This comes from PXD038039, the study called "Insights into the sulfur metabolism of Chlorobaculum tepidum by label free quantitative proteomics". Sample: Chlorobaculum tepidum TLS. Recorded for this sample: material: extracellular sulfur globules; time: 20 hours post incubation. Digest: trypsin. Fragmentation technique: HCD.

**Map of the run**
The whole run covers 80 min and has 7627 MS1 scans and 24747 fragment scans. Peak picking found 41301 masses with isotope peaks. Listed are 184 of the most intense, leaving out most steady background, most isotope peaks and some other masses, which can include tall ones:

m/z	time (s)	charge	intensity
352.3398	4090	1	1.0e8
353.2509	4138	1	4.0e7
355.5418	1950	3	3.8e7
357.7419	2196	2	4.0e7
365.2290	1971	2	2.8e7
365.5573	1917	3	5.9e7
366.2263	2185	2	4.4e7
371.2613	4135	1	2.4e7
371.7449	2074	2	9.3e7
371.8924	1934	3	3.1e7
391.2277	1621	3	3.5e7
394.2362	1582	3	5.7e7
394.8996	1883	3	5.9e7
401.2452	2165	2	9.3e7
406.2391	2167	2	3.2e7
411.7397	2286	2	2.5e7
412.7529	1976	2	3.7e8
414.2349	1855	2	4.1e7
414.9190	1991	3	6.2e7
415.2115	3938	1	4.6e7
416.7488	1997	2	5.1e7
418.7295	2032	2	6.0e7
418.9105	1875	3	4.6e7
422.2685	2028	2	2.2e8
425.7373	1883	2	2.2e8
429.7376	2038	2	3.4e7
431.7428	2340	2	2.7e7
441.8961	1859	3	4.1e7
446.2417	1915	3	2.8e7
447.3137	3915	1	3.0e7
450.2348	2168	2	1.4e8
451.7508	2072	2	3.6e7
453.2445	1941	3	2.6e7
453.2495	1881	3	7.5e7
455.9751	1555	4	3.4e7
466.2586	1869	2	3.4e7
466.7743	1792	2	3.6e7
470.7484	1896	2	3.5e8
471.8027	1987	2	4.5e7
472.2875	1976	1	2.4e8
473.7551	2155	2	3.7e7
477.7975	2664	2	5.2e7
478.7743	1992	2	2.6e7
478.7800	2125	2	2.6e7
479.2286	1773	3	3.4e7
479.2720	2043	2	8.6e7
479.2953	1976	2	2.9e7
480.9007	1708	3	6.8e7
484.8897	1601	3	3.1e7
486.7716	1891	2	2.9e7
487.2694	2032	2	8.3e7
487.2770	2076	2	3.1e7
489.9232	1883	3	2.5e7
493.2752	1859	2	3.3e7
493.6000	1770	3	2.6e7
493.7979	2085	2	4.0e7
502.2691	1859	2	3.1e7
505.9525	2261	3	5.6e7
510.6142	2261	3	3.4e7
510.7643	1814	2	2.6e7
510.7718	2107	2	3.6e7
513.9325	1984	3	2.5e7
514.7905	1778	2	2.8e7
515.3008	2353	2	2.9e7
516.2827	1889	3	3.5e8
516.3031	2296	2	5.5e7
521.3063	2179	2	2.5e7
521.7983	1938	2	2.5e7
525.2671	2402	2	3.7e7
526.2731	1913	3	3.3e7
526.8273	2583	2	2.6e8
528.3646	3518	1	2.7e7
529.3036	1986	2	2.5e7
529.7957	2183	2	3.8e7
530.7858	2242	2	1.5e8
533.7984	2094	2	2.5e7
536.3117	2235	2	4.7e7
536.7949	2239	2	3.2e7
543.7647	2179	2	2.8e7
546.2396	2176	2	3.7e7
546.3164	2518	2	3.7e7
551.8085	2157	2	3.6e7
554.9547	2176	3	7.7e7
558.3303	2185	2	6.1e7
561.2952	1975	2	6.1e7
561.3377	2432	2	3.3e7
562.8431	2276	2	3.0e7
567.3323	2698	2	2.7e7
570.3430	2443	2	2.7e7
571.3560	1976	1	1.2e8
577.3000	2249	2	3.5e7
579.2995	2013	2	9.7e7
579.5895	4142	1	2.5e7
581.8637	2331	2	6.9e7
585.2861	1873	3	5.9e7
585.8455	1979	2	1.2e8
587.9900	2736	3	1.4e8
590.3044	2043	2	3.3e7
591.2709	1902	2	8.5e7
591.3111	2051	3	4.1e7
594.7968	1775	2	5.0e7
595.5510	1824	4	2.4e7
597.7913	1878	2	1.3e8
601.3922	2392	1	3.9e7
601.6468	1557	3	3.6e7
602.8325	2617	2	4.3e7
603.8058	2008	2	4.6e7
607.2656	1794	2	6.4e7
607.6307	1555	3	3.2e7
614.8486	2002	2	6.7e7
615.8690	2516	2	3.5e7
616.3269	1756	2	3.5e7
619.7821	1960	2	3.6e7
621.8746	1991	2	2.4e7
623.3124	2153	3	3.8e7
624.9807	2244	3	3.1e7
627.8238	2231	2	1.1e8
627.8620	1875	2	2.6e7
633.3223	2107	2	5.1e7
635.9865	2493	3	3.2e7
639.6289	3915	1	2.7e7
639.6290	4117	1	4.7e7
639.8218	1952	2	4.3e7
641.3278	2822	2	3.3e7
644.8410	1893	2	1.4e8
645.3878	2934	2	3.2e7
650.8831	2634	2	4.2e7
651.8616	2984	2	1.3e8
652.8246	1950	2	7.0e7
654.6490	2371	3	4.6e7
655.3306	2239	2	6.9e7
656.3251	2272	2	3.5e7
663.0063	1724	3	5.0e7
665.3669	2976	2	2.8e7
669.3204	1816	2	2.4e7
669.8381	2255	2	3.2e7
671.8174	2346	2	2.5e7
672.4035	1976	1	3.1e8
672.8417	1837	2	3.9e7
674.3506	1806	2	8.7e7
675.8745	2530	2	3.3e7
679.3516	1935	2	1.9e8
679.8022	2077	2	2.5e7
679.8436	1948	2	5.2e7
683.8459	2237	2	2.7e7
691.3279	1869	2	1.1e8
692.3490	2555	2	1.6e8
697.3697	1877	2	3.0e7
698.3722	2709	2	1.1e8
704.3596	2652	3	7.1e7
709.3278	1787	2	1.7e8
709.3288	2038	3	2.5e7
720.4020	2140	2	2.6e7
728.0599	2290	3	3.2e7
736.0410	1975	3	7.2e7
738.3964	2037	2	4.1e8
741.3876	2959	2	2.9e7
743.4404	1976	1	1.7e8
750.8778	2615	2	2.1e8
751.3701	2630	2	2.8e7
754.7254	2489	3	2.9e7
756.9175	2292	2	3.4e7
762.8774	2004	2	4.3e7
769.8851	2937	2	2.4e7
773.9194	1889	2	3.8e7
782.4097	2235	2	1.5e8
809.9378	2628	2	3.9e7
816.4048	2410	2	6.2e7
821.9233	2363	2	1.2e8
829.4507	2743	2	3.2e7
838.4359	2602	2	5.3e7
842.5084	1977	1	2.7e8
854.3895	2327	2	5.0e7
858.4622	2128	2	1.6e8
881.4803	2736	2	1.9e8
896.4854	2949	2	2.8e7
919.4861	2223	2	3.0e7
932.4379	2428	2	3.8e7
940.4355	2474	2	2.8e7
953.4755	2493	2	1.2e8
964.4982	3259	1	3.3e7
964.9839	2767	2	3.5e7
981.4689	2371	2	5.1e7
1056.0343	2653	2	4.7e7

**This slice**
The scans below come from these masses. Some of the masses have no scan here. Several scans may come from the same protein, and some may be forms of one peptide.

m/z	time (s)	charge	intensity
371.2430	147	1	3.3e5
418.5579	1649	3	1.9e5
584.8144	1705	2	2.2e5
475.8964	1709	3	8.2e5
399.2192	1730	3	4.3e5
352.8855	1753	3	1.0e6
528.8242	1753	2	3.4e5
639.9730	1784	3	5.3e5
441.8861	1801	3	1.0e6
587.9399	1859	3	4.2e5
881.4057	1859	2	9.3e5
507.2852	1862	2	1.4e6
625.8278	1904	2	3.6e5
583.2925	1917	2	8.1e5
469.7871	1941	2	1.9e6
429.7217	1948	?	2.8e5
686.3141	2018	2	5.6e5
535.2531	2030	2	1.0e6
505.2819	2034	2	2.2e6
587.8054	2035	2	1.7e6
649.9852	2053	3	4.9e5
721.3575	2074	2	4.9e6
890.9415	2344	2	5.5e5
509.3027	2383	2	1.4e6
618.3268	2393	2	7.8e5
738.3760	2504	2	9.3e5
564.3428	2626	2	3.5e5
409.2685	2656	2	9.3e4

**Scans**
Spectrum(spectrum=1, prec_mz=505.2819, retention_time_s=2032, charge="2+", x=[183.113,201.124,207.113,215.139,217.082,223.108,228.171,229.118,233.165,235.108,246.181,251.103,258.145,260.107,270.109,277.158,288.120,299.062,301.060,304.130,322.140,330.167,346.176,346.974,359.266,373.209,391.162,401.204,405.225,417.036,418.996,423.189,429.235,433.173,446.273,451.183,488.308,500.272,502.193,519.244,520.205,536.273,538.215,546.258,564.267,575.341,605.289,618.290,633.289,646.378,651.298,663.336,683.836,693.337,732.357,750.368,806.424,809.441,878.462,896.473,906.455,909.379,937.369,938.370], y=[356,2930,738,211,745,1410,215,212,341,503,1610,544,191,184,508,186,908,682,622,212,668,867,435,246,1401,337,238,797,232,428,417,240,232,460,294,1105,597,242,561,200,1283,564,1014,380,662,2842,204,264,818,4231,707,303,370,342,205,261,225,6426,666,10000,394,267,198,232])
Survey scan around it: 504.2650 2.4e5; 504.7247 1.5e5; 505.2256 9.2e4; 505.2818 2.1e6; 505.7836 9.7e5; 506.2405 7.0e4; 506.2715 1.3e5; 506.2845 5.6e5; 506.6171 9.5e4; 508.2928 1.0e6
Best candidate: ISYASEIVK (prob. 99%)
Assignments: 183.113 b2-H2O, 201.124 b2, 207.113 internal YA-CO, 217.082 internal SE, 223.108 internal SY-CO, 228.171 y2-H2O, 235.108 internal YA, 246.181 y2, 251.103 internal SY, 270.109 internal ASE-H2O, 288.120 internal ASE, 304.130 internal SYA-H2O, 322.140 internal SYA, 330.167 internal SEI, 346.176 b3-H2O, 359.266 y3, 401.204 internal ASEI, 405.225 y7 2+, 429.235 internal SEIV, 451.183 internal YASE, 488.308 y4, 575.341 y5, 633.289 b6-H2O, 646.378 y6, 651.298 b6, 809.441 y7, 878.462 y8-H2O, 896.473 y8

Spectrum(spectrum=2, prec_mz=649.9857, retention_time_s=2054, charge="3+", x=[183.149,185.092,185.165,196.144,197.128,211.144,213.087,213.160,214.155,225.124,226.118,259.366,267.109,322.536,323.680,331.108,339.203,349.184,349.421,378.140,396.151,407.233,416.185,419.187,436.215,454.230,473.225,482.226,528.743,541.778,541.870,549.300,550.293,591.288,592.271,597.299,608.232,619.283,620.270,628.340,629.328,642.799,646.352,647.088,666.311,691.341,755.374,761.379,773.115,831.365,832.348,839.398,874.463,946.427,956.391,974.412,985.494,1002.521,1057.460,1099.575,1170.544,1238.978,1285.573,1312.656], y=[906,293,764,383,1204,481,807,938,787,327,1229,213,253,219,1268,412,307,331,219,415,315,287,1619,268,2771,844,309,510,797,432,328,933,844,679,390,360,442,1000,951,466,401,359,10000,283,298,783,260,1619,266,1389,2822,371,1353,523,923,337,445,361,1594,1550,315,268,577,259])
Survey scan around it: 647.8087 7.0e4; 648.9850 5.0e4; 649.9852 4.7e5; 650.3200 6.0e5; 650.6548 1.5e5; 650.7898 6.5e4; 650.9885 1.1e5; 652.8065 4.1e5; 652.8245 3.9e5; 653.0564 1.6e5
Best candidate: QLEEHPDPQLDPISSSR (prob. 99%)
Assignments: 183.149 internal PI-CO, 185.092 internal PD-CO, 211.144 internal PI, 213.087 internal PD, 214.155 a2, 225.124 b2-NH3, 226.118 internal PQ, 267.109 internal EH, 323.680 y6 2+, 339.203 internal PQL, 349.184 y3, 378.140 internal EEH-H2O, 396.151 internal EEH, 416.185 b7-H2O 2+, 419.187 y4-NH3, 436.215 y4, 454.230 internal DPQL, 482.226 b4-H2O, 528.743 b9-H2O 2+, 541.778 y10-NH3 2+, 549.300 y5, 550.293 y10 2+, 619.283 b5-H2O, 620.270 b5-NH3, 628.340 y6-H2O, 629.328 y6-NH3, 642.799 b11-H2O 2+, 646.352 y6, 666.311 internal PDPQLD, 761.379 y7, 831.365 b7-H2O, 832.348 b7-NH3, 874.463 y8, 946.427 b8, 985.494 y9-NH3, 1002.521 y9, 1057.460 b9-NH3, 1099.575 y10, 1170.544 b10-NH3, 1285.573 b11-NH3

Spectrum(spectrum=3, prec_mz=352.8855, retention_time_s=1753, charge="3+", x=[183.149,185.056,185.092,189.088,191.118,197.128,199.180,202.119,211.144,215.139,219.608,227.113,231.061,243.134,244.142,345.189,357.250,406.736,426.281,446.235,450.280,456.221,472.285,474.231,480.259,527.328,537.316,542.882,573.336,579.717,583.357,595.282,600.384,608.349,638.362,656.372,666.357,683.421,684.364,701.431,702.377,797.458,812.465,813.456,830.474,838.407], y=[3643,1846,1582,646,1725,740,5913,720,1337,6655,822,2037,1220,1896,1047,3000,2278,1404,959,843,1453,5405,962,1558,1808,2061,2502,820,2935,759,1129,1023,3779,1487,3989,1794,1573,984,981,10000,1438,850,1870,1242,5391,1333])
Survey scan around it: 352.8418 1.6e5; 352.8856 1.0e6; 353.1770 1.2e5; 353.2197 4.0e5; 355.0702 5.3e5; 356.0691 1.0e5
Best candidate: LLETSRPIK (prob. 99%)
Assignments: 199.180 a2, 345.189 internal TSR, 357.250 y3, 406.736 y7-H2O 2+, 472.285 y8 2+, 474.231 internal ETSR, 583.357 y5-NH3, 600.384 y5, 683.421 y6-H2O, 701.431 y6, 797.458 b7, 812.465 y7-H2O, 830.474 y7

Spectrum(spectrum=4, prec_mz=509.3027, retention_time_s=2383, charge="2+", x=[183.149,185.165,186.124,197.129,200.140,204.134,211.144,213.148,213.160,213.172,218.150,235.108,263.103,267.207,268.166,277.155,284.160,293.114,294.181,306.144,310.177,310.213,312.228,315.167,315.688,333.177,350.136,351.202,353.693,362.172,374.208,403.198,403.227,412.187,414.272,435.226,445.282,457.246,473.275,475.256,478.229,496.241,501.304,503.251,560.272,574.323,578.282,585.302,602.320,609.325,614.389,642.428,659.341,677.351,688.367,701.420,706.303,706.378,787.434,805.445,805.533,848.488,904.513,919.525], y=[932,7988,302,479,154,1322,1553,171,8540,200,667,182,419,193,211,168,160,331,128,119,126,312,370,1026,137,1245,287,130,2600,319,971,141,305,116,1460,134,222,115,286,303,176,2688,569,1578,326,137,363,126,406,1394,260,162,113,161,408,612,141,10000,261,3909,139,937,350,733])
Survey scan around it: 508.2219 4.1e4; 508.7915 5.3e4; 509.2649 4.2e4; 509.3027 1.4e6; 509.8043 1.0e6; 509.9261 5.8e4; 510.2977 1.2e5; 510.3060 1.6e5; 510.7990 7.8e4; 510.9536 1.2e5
Best candidate: LVVPLYEGK (prob. 99%)
Assignments: 183.149 internal PL-CO, 185.165 a2, 186.124 y2-H2O, 197.129 internal VP, 204.134 y2, 211.144 internal PL, 213.160 b2, 277.155 internal LY, 293.114 internal YE, 310.213 internal VPL, 312.228 b3, 315.167 y3-H2O, 333.177 y3, 350.136 internal YEG, 353.693 y6 2+, 374.208 internal PLY, 403.227 y7 2+, 473.275 internal VPLY, 478.229 y4-H2O, 496.241 y4, 503.251 internal PLYE, 560.272 internal PLYEG, 609.325 y5, 688.367 y6-H2O, 706.378 y6, 787.434 y7-H2O, 805.445 y7, 904.513 y8

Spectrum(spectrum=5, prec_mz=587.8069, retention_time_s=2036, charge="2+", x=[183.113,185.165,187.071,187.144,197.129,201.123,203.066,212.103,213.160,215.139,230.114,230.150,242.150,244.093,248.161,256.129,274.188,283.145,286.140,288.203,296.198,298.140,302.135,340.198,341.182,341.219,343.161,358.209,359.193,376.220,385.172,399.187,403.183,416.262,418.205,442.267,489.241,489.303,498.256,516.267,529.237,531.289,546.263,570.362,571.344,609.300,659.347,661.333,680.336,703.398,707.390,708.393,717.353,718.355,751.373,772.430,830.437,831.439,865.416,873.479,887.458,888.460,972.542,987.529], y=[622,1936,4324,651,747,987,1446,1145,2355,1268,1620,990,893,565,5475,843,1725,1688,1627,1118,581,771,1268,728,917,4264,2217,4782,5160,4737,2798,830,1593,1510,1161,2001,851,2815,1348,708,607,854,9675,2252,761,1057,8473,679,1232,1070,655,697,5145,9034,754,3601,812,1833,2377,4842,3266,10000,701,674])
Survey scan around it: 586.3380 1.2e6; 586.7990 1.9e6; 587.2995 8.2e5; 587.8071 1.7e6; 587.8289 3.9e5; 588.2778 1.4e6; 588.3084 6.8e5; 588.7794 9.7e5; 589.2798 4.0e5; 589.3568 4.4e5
Best candidate: SDVTLIGAGGER (prob. 99%)
Assignments: 203.066 b2, 242.150 internal IGA, 244.093 internal GGE, 302.135 b3, 385.172 b4-H2O, 403.183 b4, 418.205 y4, 489.241 y5, 498.256 b5-H2O, 516.267 b5, 529.237 y6-NH3, 546.263 y6, 659.347 y7, 772.430 y8, 873.479 y9, 972.542 y10
Another precursor seems to contribute: DAVGIGEDQLR (2+), giving 187.071 b2, 286.140 b3, 288.203 y2, 343.161 b4, 416.262 y3, 531.289 y4, 717.353 y6, 830.437 y7, 887.458 y8

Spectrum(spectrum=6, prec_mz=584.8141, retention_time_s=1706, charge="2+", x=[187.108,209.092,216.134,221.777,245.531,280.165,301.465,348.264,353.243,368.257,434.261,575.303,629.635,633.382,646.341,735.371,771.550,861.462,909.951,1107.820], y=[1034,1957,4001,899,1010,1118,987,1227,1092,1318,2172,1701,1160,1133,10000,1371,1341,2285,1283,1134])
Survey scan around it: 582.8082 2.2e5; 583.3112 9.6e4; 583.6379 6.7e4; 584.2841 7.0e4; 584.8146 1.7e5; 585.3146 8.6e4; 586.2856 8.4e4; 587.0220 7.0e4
Best candidate: [Gln->pyro-Glu]-QPVSKPDSSLK (prob. 90%)
Assignments: 187.108 internal VS, 209.092 b2, 216.134 internal SK, 280.165 a3, 434.261 y4, 646.341 y6, 735.371 b7, 861.462 y8

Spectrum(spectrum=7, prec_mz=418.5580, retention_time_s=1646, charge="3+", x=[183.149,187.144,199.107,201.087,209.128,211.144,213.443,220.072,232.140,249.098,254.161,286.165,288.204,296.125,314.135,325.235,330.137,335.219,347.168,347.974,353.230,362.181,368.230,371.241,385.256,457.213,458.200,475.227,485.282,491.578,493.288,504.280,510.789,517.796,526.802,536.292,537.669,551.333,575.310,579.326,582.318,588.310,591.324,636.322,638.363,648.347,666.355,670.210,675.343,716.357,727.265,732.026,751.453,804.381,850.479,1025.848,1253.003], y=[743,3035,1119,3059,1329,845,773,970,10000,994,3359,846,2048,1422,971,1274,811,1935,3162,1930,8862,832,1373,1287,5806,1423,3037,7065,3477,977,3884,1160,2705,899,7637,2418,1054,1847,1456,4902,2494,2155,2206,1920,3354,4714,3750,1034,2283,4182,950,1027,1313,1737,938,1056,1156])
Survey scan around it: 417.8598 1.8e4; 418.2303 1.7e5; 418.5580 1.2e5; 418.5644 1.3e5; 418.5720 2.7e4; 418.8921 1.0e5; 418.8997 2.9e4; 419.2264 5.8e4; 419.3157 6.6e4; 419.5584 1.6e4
Best candidate: RPVPESLQDGR (prob. 99%)
Assignments: 232.140 y2, 254.161 b2, 296.125 internal PES-H2O, 314.135 internal PES, 325.235 a3, 330.137 y3-NH3, 335.219 b3-H2O, 347.168 y3, 353.230 b3, 457.213 y4-H2O, 458.200 y4-NH3, 475.227 y4, 551.333 a5, 579.326 b5, 588.310 y5, 638.363 a6, 648.347 b6-H2O, 666.355 b6, 675.343 y6, 804.381 y7

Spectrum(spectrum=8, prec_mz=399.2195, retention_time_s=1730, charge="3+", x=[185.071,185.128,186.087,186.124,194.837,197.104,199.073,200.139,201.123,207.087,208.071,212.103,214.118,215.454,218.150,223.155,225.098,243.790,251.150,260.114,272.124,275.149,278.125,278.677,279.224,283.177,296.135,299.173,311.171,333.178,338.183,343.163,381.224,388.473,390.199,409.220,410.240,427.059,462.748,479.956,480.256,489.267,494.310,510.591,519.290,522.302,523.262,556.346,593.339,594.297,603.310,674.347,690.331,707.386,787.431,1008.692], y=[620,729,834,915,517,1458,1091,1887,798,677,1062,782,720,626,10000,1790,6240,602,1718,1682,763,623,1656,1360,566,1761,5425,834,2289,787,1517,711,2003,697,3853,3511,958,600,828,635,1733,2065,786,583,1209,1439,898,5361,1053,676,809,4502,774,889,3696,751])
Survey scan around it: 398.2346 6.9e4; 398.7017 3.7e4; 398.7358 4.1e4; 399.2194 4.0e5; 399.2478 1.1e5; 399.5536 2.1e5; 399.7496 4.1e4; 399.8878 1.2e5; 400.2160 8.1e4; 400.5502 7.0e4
Best candidate: LASHLANVGDAK (prob. 99%)
Assignments: 185.128 b2, 200.139 y2-H2O, 201.123 y2-NH3, 218.150 y2, 272.124 internal VGD, 278.125 internal ASH-H2O, 296.135 internal ASH, 299.173 internal LAN, 333.178 y3, 338.183 internal SHL, 343.163 internal VGDA, 381.224 a4, 390.199 y4, 409.220 b4, 462.748 y9 2+, 489.267 y5, 494.310 a5, 522.302 b5, 593.339 b6, 603.310 y6, 674.347 y7, 707.386 b7, 787.431 y8

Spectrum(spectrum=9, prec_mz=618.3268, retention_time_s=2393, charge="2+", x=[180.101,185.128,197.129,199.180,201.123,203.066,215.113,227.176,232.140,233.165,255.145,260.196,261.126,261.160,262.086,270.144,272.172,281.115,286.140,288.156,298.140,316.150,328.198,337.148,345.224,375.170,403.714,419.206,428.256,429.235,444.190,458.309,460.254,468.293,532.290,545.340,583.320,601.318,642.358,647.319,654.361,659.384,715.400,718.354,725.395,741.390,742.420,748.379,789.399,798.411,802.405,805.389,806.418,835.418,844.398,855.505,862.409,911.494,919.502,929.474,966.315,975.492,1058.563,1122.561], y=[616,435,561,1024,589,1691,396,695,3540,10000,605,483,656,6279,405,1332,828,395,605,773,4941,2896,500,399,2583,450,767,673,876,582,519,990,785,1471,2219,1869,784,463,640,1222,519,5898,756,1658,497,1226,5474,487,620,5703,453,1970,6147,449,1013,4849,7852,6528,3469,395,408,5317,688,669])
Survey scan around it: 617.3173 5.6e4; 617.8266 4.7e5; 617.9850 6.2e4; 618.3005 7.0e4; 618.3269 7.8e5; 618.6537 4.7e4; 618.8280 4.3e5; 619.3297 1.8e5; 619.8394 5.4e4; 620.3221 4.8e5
Best candidate: IFLGSADIM[Oxidation]PR (prob. 99%)
Assignments: 233.165 a2, 255.145 y2-NH3, 261.160 b2, 272.172 y2, 419.206 y3, 468.293 y4-CH4SO, 532.290 y4, 583.320 y5-CH4SO, 647.319 y5, 654.361 y6-CH4SO, 718.354 y6, 741.390 y7-CH4SO, 798.411 y8-CH4SO, 805.389 y7, 844.398 y8-H2O, 862.409 y8, 911.494 y9-CH4SO, 975.492 y9, 1058.563 y10-CH4SO, 1122.561 y10
Another precursor seems to contribute: DSIIM[Oxidation]NSIIGR (2+), giving 203.066 b2, 232.140 y2, 316.150 b3, 345.224 y3, 429.235 b4, 458.309 y4, 545.340 y5, 659.384 y6, 806.418 y7, 919.502 y8

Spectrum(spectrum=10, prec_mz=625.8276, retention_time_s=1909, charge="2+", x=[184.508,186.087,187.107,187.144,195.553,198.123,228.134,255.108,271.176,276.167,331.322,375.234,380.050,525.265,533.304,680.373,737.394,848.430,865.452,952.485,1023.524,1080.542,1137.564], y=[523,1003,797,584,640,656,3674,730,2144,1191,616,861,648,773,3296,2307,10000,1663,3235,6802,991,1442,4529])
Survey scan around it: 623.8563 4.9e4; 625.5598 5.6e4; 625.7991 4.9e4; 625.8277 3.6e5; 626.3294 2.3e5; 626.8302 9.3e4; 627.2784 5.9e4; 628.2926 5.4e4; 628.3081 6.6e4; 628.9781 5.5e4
Best candidate: IGGASQGFGTVTR (prob. 99%)
Assignments: 186.087 internal QG, 228.134 b3, 276.167 y2, 375.234 y3, 533.304 y5, 680.373 y6, 737.394 y7, 848.430 y8-NH3, 865.452 y8, 952.485 y9, 1023.524 y10, 1080.542 y11, 1137.564 y12

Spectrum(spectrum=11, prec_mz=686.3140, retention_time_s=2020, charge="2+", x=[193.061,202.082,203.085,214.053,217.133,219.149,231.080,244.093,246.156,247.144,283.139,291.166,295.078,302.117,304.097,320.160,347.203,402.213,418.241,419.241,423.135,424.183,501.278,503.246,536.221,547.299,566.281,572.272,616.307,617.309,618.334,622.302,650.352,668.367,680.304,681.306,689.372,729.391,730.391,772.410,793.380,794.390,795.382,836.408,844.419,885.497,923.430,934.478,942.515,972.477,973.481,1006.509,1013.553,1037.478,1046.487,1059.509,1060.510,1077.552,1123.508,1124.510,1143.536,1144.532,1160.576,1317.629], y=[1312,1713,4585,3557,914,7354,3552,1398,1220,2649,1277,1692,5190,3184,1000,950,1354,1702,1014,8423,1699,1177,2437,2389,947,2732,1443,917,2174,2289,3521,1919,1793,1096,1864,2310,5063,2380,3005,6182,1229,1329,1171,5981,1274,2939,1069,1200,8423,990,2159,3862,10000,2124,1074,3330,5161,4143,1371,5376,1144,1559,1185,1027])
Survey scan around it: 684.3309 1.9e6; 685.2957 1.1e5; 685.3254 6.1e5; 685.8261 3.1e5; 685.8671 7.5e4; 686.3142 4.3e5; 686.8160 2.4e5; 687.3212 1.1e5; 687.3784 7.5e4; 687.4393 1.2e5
Best candidate: MM[Dioxidation]AGIM[Oxidation]AAQPFR (prob. 65%) / M[Dioxidation]MAGIM[Oxidation]AAQPFR (prob. 25%)
The peaks do not settle the modification site.
Assignments for the first candidate: 295.078 b2, 402.213 y3-NH3, 419.241 y3, 423.135 b4, 536.221 b5, 547.299 y4, 618.334 y5, 689.372 y6, 772.410 y7-CH4SO, 836.408 y7, 885.497 y8-CH4SO, 942.515 y9-CH4SO, 1006.509 y9, 1013.553 y10-CH4SO, 1077.552 y10

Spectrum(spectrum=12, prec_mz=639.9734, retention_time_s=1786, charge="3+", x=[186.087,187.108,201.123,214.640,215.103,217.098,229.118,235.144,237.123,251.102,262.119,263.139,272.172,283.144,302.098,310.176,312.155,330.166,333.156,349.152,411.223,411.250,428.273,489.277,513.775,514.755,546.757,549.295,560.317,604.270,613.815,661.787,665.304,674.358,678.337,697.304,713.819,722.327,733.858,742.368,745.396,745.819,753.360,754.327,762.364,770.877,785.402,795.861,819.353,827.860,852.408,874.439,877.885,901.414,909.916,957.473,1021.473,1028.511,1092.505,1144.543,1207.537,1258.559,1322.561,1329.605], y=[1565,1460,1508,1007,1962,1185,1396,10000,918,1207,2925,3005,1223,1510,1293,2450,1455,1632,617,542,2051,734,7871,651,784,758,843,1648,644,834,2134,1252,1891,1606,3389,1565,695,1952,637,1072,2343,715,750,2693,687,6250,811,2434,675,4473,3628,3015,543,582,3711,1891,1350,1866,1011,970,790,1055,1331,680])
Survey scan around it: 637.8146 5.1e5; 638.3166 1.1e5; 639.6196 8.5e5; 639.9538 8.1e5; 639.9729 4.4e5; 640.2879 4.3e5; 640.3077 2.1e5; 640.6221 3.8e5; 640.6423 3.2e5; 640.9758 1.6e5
Best candidate: VDYGQEEAAAVQGGDPRR (prob. 99%)
Assignments: 187.108 a2, 214.640 y3 2+, 215.103 b2, 349.152 internal YGQ, 411.250 y3-NH3, 428.273 y3, 513.775 y10 2+, 549.295 y11 2+, 613.815 y12 2+, 678.337 y13 2+, 733.858 y14-NH3 2+, 742.368 y14 2+, 762.364 y15-NH3 2+, 770.877 y15 2+, 785.402 y7, 852.408 y16 2+, 901.414 y17-NH3 2+, 909.916 y17 2+
Another precursor seems to contribute: VYFNADDAM[Oxidation]EANARGEK (3+), giving 263.139 b2, 489.277 y4, 560.317 y5, 674.358 y6, 745.396 y7, 874.439 y8, 1021.473 y9, 1092.505 y10, 1207.537 y11, 1322.561 y12

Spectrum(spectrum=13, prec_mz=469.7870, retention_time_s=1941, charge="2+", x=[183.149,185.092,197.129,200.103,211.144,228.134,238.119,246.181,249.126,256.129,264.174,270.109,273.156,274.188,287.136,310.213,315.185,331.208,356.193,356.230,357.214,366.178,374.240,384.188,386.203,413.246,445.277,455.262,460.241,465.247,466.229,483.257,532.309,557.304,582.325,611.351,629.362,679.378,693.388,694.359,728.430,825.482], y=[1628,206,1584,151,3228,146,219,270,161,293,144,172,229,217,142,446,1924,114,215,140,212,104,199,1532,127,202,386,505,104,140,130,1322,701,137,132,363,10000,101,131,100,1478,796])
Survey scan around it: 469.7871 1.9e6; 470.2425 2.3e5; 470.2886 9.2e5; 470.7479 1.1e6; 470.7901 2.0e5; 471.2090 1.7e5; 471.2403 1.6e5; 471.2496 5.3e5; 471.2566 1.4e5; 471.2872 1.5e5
Best candidate: LPVPSAQVK (prob. 99%)
Assignments: 183.149 a2, 185.092 internal PS, 197.129 internal PV, 200.103 internal AQ, 211.144 b2, 228.134 internal QV, 238.119 internal PSA-H2O, 246.181 y2, 256.129 internal PSA, 287.136 internal SAQ, 310.213 b3, 315.185 y6 2+, 356.230 y3-H2O, 357.214 y3-NH3, 374.240 y3, 384.188 internal PSAQ, 386.203 internal SAQV, 413.246 y8 2+, 445.277 y4, 483.257 internal PSAQV, 532.309 y5, 611.351 y6-H2O, 629.362 y6, 693.388 b7, 728.430 y7, 825.482 y8

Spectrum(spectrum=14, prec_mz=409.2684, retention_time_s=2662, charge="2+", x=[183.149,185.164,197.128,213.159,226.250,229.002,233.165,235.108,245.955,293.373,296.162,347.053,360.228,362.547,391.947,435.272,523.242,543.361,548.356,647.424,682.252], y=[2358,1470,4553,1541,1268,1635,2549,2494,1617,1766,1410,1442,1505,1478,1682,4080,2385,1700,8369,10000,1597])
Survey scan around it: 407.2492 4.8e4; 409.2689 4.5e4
Best candidate: AVVLFLR (prob. 98%)
Assignments: 360.228 internal VLF, 435.272 y3, 548.356 y4, 647.424 y5

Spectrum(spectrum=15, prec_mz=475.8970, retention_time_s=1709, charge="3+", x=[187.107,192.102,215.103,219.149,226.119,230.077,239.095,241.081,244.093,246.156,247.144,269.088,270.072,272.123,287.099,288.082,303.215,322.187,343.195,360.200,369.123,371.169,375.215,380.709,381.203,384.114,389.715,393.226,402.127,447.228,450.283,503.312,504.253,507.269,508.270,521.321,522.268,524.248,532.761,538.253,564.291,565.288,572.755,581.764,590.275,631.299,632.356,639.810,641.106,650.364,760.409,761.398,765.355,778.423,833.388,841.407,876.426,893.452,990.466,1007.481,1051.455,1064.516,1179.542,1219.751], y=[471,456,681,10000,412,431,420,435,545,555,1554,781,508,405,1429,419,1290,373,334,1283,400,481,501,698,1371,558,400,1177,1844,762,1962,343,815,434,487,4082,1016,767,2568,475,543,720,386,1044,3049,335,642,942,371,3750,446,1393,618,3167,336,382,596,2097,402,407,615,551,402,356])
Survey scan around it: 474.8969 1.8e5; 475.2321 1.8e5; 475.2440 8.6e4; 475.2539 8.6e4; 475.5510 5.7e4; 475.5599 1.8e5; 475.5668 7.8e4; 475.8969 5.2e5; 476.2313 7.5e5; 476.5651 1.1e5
Best candidate: FVDGNDQEAFRK (prob. 99%)
Assignments: 187.107 internal VD-CO, 215.103 internal VD, 219.149 a2, 230.077 internal ND, 244.093 internal DQ, 247.144 b2, 272.123 internal VDG, 287.099 internal DGN, 303.215 y2, 375.215 internal AFR, 380.709 y6-H2O 2+, 381.203 y6-NH3 2+, 389.715 y6 2+, 402.127 internal DGND, 447.228 y7 2+, 450.283 y3, 503.312 y4-H2O, 504.253 y8 2+, 521.321 y4, 524.248 y9-NH3 2+, 532.761 y9 2+, 581.764 y10-NH3 2+, 590.275 y10 2+, 631.299 y11-NH3 2+, 632.356 y5-H2O, 639.810 y11 2+, 650.364 y5, 760.409 y6-H2O, 761.398 y6-NH3, 778.423 y6, 876.426 y7-NH3, 893.452 y7, 990.466 y8-NH3, 1064.516 y9, 1179.542 y10

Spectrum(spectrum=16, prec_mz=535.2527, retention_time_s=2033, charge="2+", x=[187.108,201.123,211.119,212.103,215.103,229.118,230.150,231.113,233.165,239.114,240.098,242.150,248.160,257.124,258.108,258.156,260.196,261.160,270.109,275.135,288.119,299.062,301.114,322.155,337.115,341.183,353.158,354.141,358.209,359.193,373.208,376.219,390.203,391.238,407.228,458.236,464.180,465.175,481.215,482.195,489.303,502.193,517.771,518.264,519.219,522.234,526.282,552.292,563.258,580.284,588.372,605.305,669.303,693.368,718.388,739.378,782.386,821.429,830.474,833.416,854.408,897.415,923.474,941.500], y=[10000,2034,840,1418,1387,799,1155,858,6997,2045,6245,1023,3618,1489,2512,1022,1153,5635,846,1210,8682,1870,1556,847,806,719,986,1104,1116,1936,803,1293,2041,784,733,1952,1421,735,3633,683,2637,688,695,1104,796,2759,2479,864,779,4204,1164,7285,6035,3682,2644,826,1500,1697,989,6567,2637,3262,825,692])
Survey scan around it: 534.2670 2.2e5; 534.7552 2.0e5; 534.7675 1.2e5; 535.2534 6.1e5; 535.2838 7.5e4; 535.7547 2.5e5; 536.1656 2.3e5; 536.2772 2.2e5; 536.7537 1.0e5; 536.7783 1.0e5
Best candidate: TADIFAEM[Oxidation]R (prob. 99%)
Assignments: 258.156 y2-CH4SO, 270.109 b3-H2O, 288.119 b3, 322.155 y2, 458.236 y4-CH4SO, 522.234 y4, 605.305 y5-CH4SO, 669.303 y5, 718.388 y6-CH4SO, 782.386 y6, 833.416 y7-CH4SO, 897.415 y7

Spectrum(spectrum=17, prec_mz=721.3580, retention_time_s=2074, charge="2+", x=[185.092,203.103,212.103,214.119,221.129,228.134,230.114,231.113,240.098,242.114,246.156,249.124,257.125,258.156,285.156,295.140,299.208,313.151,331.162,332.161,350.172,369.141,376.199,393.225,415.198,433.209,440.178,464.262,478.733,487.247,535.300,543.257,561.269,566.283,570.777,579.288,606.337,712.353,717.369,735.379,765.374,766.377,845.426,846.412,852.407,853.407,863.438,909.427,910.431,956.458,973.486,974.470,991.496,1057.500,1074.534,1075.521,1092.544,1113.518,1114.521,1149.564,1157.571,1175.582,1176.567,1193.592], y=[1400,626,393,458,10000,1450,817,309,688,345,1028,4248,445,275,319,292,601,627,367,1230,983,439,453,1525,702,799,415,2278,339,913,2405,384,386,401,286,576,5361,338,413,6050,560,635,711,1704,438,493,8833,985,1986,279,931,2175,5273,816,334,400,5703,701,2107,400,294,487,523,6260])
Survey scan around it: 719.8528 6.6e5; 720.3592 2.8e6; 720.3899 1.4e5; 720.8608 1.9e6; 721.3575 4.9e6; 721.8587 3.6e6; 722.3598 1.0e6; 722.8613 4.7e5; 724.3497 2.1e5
Best candidate: TFTTQQEAAAFAR (prob. 99%)
Assignments: 185.092 internal TT-H2O, 203.103 internal TT, 212.103 internal TQ-H2O, 214.119 internal AAA, 221.129 a2, 230.114 internal TQ, 231.113 b2-H2O, 246.156 y2, 249.124 b2, 257.125 internal QQ, 313.151 internal TTQ-H2O, 331.162 internal TTQ, 332.161 b3-H2O, 350.172 b3, 376.199 y3-NH3, 393.225 y3, 433.209 b4-H2O, 464.262 y4, 487.247 y9-H2O 2+, 535.300 y5, 561.269 b5-H2O, 606.337 y6, 712.353 p-H2O 2+, 717.369 y7-H2O, 735.379 y7, 845.426 y8-H2O, 846.412 y8-NH3, 863.438 y8, 973.486 y9-H2O, 974.470 y9-NH3, 991.496 y9, 1074.534 y10-H2O, 1075.521 y10-NH3, 1092.544 y10, 1175.582 y11-H2O, 1176.567 y11-NH3, 1193.592 y11

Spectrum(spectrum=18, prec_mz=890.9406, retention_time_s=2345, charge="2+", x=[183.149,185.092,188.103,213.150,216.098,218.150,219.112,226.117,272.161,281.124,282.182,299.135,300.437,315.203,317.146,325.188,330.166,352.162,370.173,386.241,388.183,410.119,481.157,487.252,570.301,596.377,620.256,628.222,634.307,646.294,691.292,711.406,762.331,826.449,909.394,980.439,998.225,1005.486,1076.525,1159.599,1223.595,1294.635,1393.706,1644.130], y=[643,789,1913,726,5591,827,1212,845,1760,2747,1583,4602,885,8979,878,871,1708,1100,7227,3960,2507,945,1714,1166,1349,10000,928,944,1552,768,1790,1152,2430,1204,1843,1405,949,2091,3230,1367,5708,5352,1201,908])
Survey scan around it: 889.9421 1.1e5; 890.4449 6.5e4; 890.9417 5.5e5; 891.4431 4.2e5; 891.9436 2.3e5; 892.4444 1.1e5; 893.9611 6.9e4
Best candidate: no peptide assigned

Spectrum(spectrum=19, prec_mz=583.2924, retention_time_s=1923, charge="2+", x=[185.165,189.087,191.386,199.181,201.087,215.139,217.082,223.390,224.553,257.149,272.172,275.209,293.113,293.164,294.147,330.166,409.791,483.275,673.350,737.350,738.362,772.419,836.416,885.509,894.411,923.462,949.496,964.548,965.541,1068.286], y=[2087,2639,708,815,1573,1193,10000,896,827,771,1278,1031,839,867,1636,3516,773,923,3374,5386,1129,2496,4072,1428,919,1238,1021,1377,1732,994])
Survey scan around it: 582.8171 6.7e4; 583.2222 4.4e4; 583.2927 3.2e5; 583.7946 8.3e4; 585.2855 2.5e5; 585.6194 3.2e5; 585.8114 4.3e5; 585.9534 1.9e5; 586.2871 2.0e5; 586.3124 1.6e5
Best candidate: SELVGDASLM[Oxidation]K (prob. 90%)
Assignments: 189.087 a2, 217.082 b2, 294.147 y2, 330.166 b3, 673.350 y7-CH4SO, 737.350 y7, 772.419 y8-CH4SO, 836.416 y8, 949.496 y9

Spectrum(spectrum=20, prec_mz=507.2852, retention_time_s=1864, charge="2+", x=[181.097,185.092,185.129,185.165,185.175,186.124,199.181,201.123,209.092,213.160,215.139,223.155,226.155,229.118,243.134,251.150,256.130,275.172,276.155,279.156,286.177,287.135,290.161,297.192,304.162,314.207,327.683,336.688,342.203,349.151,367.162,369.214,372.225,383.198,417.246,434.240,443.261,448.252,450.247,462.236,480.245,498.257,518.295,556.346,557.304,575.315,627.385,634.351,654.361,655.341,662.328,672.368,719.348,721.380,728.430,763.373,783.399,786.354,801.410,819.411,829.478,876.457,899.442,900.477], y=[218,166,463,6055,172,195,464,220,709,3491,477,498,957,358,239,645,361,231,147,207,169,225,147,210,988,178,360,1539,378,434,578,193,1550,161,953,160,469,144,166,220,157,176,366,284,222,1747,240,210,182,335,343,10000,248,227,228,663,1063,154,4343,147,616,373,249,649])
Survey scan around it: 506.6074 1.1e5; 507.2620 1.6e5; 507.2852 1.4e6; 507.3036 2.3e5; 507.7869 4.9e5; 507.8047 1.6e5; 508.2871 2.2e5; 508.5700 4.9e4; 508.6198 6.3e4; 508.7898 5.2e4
Best candidate: LVEPGTIER (prob. 99%)
Assignments: 185.165 a2, 201.123 internal VE-CO, 213.160 b2, 215.139 internal TI, 229.118 internal VE, 243.134 internal IE, 256.130 internal PGT, 279.156 y5-H2O 2+, 287.135 y2-NH3, 304.162 y2, 314.207 a3, 327.683 y6-H2O 2+, 336.688 y6 2+, 342.203 b3, 369.214 internal PGTI, 417.246 y3, 498.257 internal PGTIE, 518.295 y4, 557.304 y5-H2O, 575.315 y5, 654.361 y6-H2O, 655.341 y6-NH3, 672.368 y6, 783.399 y7-H2O, 801.410 y7, 900.477 y8

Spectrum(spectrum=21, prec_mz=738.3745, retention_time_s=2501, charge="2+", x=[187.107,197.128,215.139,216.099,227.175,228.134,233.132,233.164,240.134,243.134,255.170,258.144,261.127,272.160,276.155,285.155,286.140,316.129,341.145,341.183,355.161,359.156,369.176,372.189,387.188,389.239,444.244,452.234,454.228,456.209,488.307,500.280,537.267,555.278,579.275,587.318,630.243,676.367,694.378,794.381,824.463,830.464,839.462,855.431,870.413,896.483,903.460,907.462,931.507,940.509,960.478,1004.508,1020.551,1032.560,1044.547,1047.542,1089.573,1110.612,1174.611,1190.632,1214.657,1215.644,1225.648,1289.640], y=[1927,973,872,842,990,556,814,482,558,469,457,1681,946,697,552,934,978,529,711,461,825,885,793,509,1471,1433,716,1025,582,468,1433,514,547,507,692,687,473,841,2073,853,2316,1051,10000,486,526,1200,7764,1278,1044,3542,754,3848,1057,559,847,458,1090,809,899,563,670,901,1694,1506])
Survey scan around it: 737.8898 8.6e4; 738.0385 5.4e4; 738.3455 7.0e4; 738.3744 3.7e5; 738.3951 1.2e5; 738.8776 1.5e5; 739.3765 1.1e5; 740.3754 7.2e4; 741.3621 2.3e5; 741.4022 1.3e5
Best candidate: SVDGLTPIEM[Oxidation]LER (prob. 90%)
Assignments: 187.107 b2, 272.160 internal GLT, 286.140 internal DGL, 341.145 b4-H2O, 359.156 b4, 387.188 internal DGLT, 452.234 y7 2+, 454.228 b5-H2O, 500.280 y4-CH4SO, 555.278 b6-H2O, 839.462 y7-CH4SO, 903.460 y7, 940.509 y8-CH4SO, 1004.508 y8, 1110.612 y10-CH4SO, 1174.611 y10, 1225.648 y11-CH4SO, 1289.640 y11

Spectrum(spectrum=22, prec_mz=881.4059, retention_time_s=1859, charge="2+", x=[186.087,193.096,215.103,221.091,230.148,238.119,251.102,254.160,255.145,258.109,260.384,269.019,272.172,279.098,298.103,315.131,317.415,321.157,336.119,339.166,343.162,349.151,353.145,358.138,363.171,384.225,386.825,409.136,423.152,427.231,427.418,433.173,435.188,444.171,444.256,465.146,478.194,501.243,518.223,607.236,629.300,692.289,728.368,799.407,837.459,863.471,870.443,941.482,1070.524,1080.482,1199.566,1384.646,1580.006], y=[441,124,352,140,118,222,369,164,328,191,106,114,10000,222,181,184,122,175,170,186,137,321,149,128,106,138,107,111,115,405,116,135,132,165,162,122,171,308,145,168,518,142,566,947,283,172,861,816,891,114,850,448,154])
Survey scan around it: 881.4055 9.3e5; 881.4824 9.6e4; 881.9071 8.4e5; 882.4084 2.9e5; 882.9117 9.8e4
Against scan 12, this peptide measures about 156.10 Da lighter. Recurring here: scan 12's b2. Shifted by that mass: scan 12's y3 to 272.172 (y2 here), y7 to 629.300 (y6 here).
Best candidate: VDYGQEEAAAVQGGDPR (prob. 99%)
Assignments: 186.087 internal GQ, 193.096 internal YG-CO, 215.103 b2, 221.091 internal YG, 251.102 internal DY-CO, 254.160 y2-H2O, 255.145 y2-NH3, 258.109 internal QE, 272.172 y2, 279.098 internal DY, 315.131 internal GQE, 336.119 internal DYG, 343.162 internal EAAA, 349.151 internal YGQ, 358.138 internal QGGD, 435.188 b4, 444.171 internal GQEE, 478.194 internal YGQE, 501.243 y5, 629.300 y6, 692.289 b6, 728.368 y7, 799.407 y8, 870.443 y9, 941.482 y10, 1070.524 y11, 1199.566 y12, 1384.646 y14

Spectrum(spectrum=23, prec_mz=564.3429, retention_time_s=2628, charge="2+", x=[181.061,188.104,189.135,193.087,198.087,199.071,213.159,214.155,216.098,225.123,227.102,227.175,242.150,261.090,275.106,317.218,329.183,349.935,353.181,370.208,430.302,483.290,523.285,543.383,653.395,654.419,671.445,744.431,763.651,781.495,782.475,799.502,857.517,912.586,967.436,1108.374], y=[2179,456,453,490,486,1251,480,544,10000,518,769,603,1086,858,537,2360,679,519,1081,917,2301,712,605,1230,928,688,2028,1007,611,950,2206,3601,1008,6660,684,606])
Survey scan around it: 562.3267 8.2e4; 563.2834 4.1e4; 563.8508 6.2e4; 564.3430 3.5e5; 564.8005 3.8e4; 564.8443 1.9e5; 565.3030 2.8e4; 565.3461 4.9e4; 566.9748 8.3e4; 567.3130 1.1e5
Best candidate: SQIQQLLGIK (prob. 99%)
Assignments: 188.104 a2, 198.087 b2-H2O, 199.071 b2-NH3, 214.155 internal QI-CO, 216.098 b2, 227.175 internal LL, 242.150 internal QI, 317.218 y3, 329.183 b3, 370.208 internal QIQ, 430.302 y4, 483.290 internal IQQL, 543.383 y5, 654.419 y6-NH3, 671.445 y6, 782.475 y7-NH3, 799.502 y7, 912.586 y8

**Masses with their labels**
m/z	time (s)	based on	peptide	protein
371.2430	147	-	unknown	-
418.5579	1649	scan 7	RPVPESLQDGR	pre-crRNA processing endonuclease (Q8KDC0)
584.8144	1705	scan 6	[Gln->pyro-Glu]-QPVSKPDSSLK	SPOR domain-containing protein (Q8KCC6)
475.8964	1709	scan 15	FVDGNDQEAFRK	cysD
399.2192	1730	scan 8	LASHLANVGDAK	cysD
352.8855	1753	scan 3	LLETSRPIK	Uncharacterized protein (Q8KE13)
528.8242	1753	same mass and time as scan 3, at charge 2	LLETSRPIK	Uncharacterized protein (Q8KE13)
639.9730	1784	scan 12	VDYGQEEAAAVQGGDPRR	gltD-2
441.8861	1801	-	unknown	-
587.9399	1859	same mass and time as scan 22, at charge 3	VDYGQEEAAAVQGGDPR	gltD-2
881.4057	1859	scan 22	VDYGQEEAAAVQGGDPR	gltD-2
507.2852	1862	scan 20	LVEPGTIER	paaK
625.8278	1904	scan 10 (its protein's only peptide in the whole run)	IGGASQGFGTVTR	macB (rests on one peptide)
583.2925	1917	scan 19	SELVGDASLM[Oxidation]K	aroA
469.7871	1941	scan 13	LPVPSAQVK	aroA
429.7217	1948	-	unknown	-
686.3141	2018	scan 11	MM[Dioxidation]AGIM[Oxidation]AAQPFR (site uncertain)	aroA
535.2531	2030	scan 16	TADIFAEM[Oxidation]R	ppk2
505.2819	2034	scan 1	ISYASEIVK	SPOR domain-containing protein (Q8KCC6)
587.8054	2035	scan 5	SDVTLIGAGGER	ResB-like domain-containing protein (Q8KC66)
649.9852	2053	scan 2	QLEEHPDPQLDPISSSR	SPOR domain-containing protein (Q8KCC6)
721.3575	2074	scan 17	TFTTQQEAAAFAR	SPOR domain-containing protein (Q8KCC6)
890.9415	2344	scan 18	unknown	-
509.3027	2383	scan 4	LVVPLYEGK	ResB-like domain-containing protein (Q8KC66)
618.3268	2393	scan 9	IFLGSADIM[Oxidation]PR	ppk2
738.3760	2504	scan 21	SVDGLTPIEM[Oxidation]LER	ppk2
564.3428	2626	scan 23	SQIQQLLGIK	paaK
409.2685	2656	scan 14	AVVLFLR	Uncharacterized protein (Q8KE13)

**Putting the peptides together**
- Scans 1, 2, 6 and 17: 4 peptides of SPOR domain-containing protein (CT1496, Q8KCC6). These scans cover residues 40-48, 92-108, 148-158 and 234-246 of its 259 residues.
- Scans 3 and 14: 2 peptides of Uncharacterized protein (CT0880, Q8KE13). These scans cover residues 64-72 and 213-219 of its 407 residues.
- Scans 4 and 5: 2 peptides of ResB-like domain-containing protein (CT1560, Q8KC66). These scans cover residues 179-187 and 331-342 of its 414 residues.
- Scans 8 and 15: 2 peptides of O-acetylhomoserine (Thiol)-lyase (cysD, Q8KES8). These scans cover residues 133-144 and 365-376 of its 429 residues.
- Scans 9, 16 and 21: 3 peptides of Polyphosphate kinase 2 (ppk2, O68984). These scans cover residues 88-100, 349-357 and 626-636 of its 714 residues.
- Scans 11, 13 and 19: 3 peptides of 3-phosphoshikimate 1-carboxyvinyltransferase (aroA, Q8KB71). These scans cover residues 101-123 and 165-173 of its 434 residues.
- Scans 12 and 22: 2 peptides of Glutamate synthase, small subunit (gltD-2, Q8KFC5). These scans cover residues 345-362 of its 490 residues.
- Scans 20 and 23: 2 peptides of Phenylacetate-coenzyme A ligase (paaK, Q8KG56). These scans cover residues 220-229 and 410-418 of its 439 residues.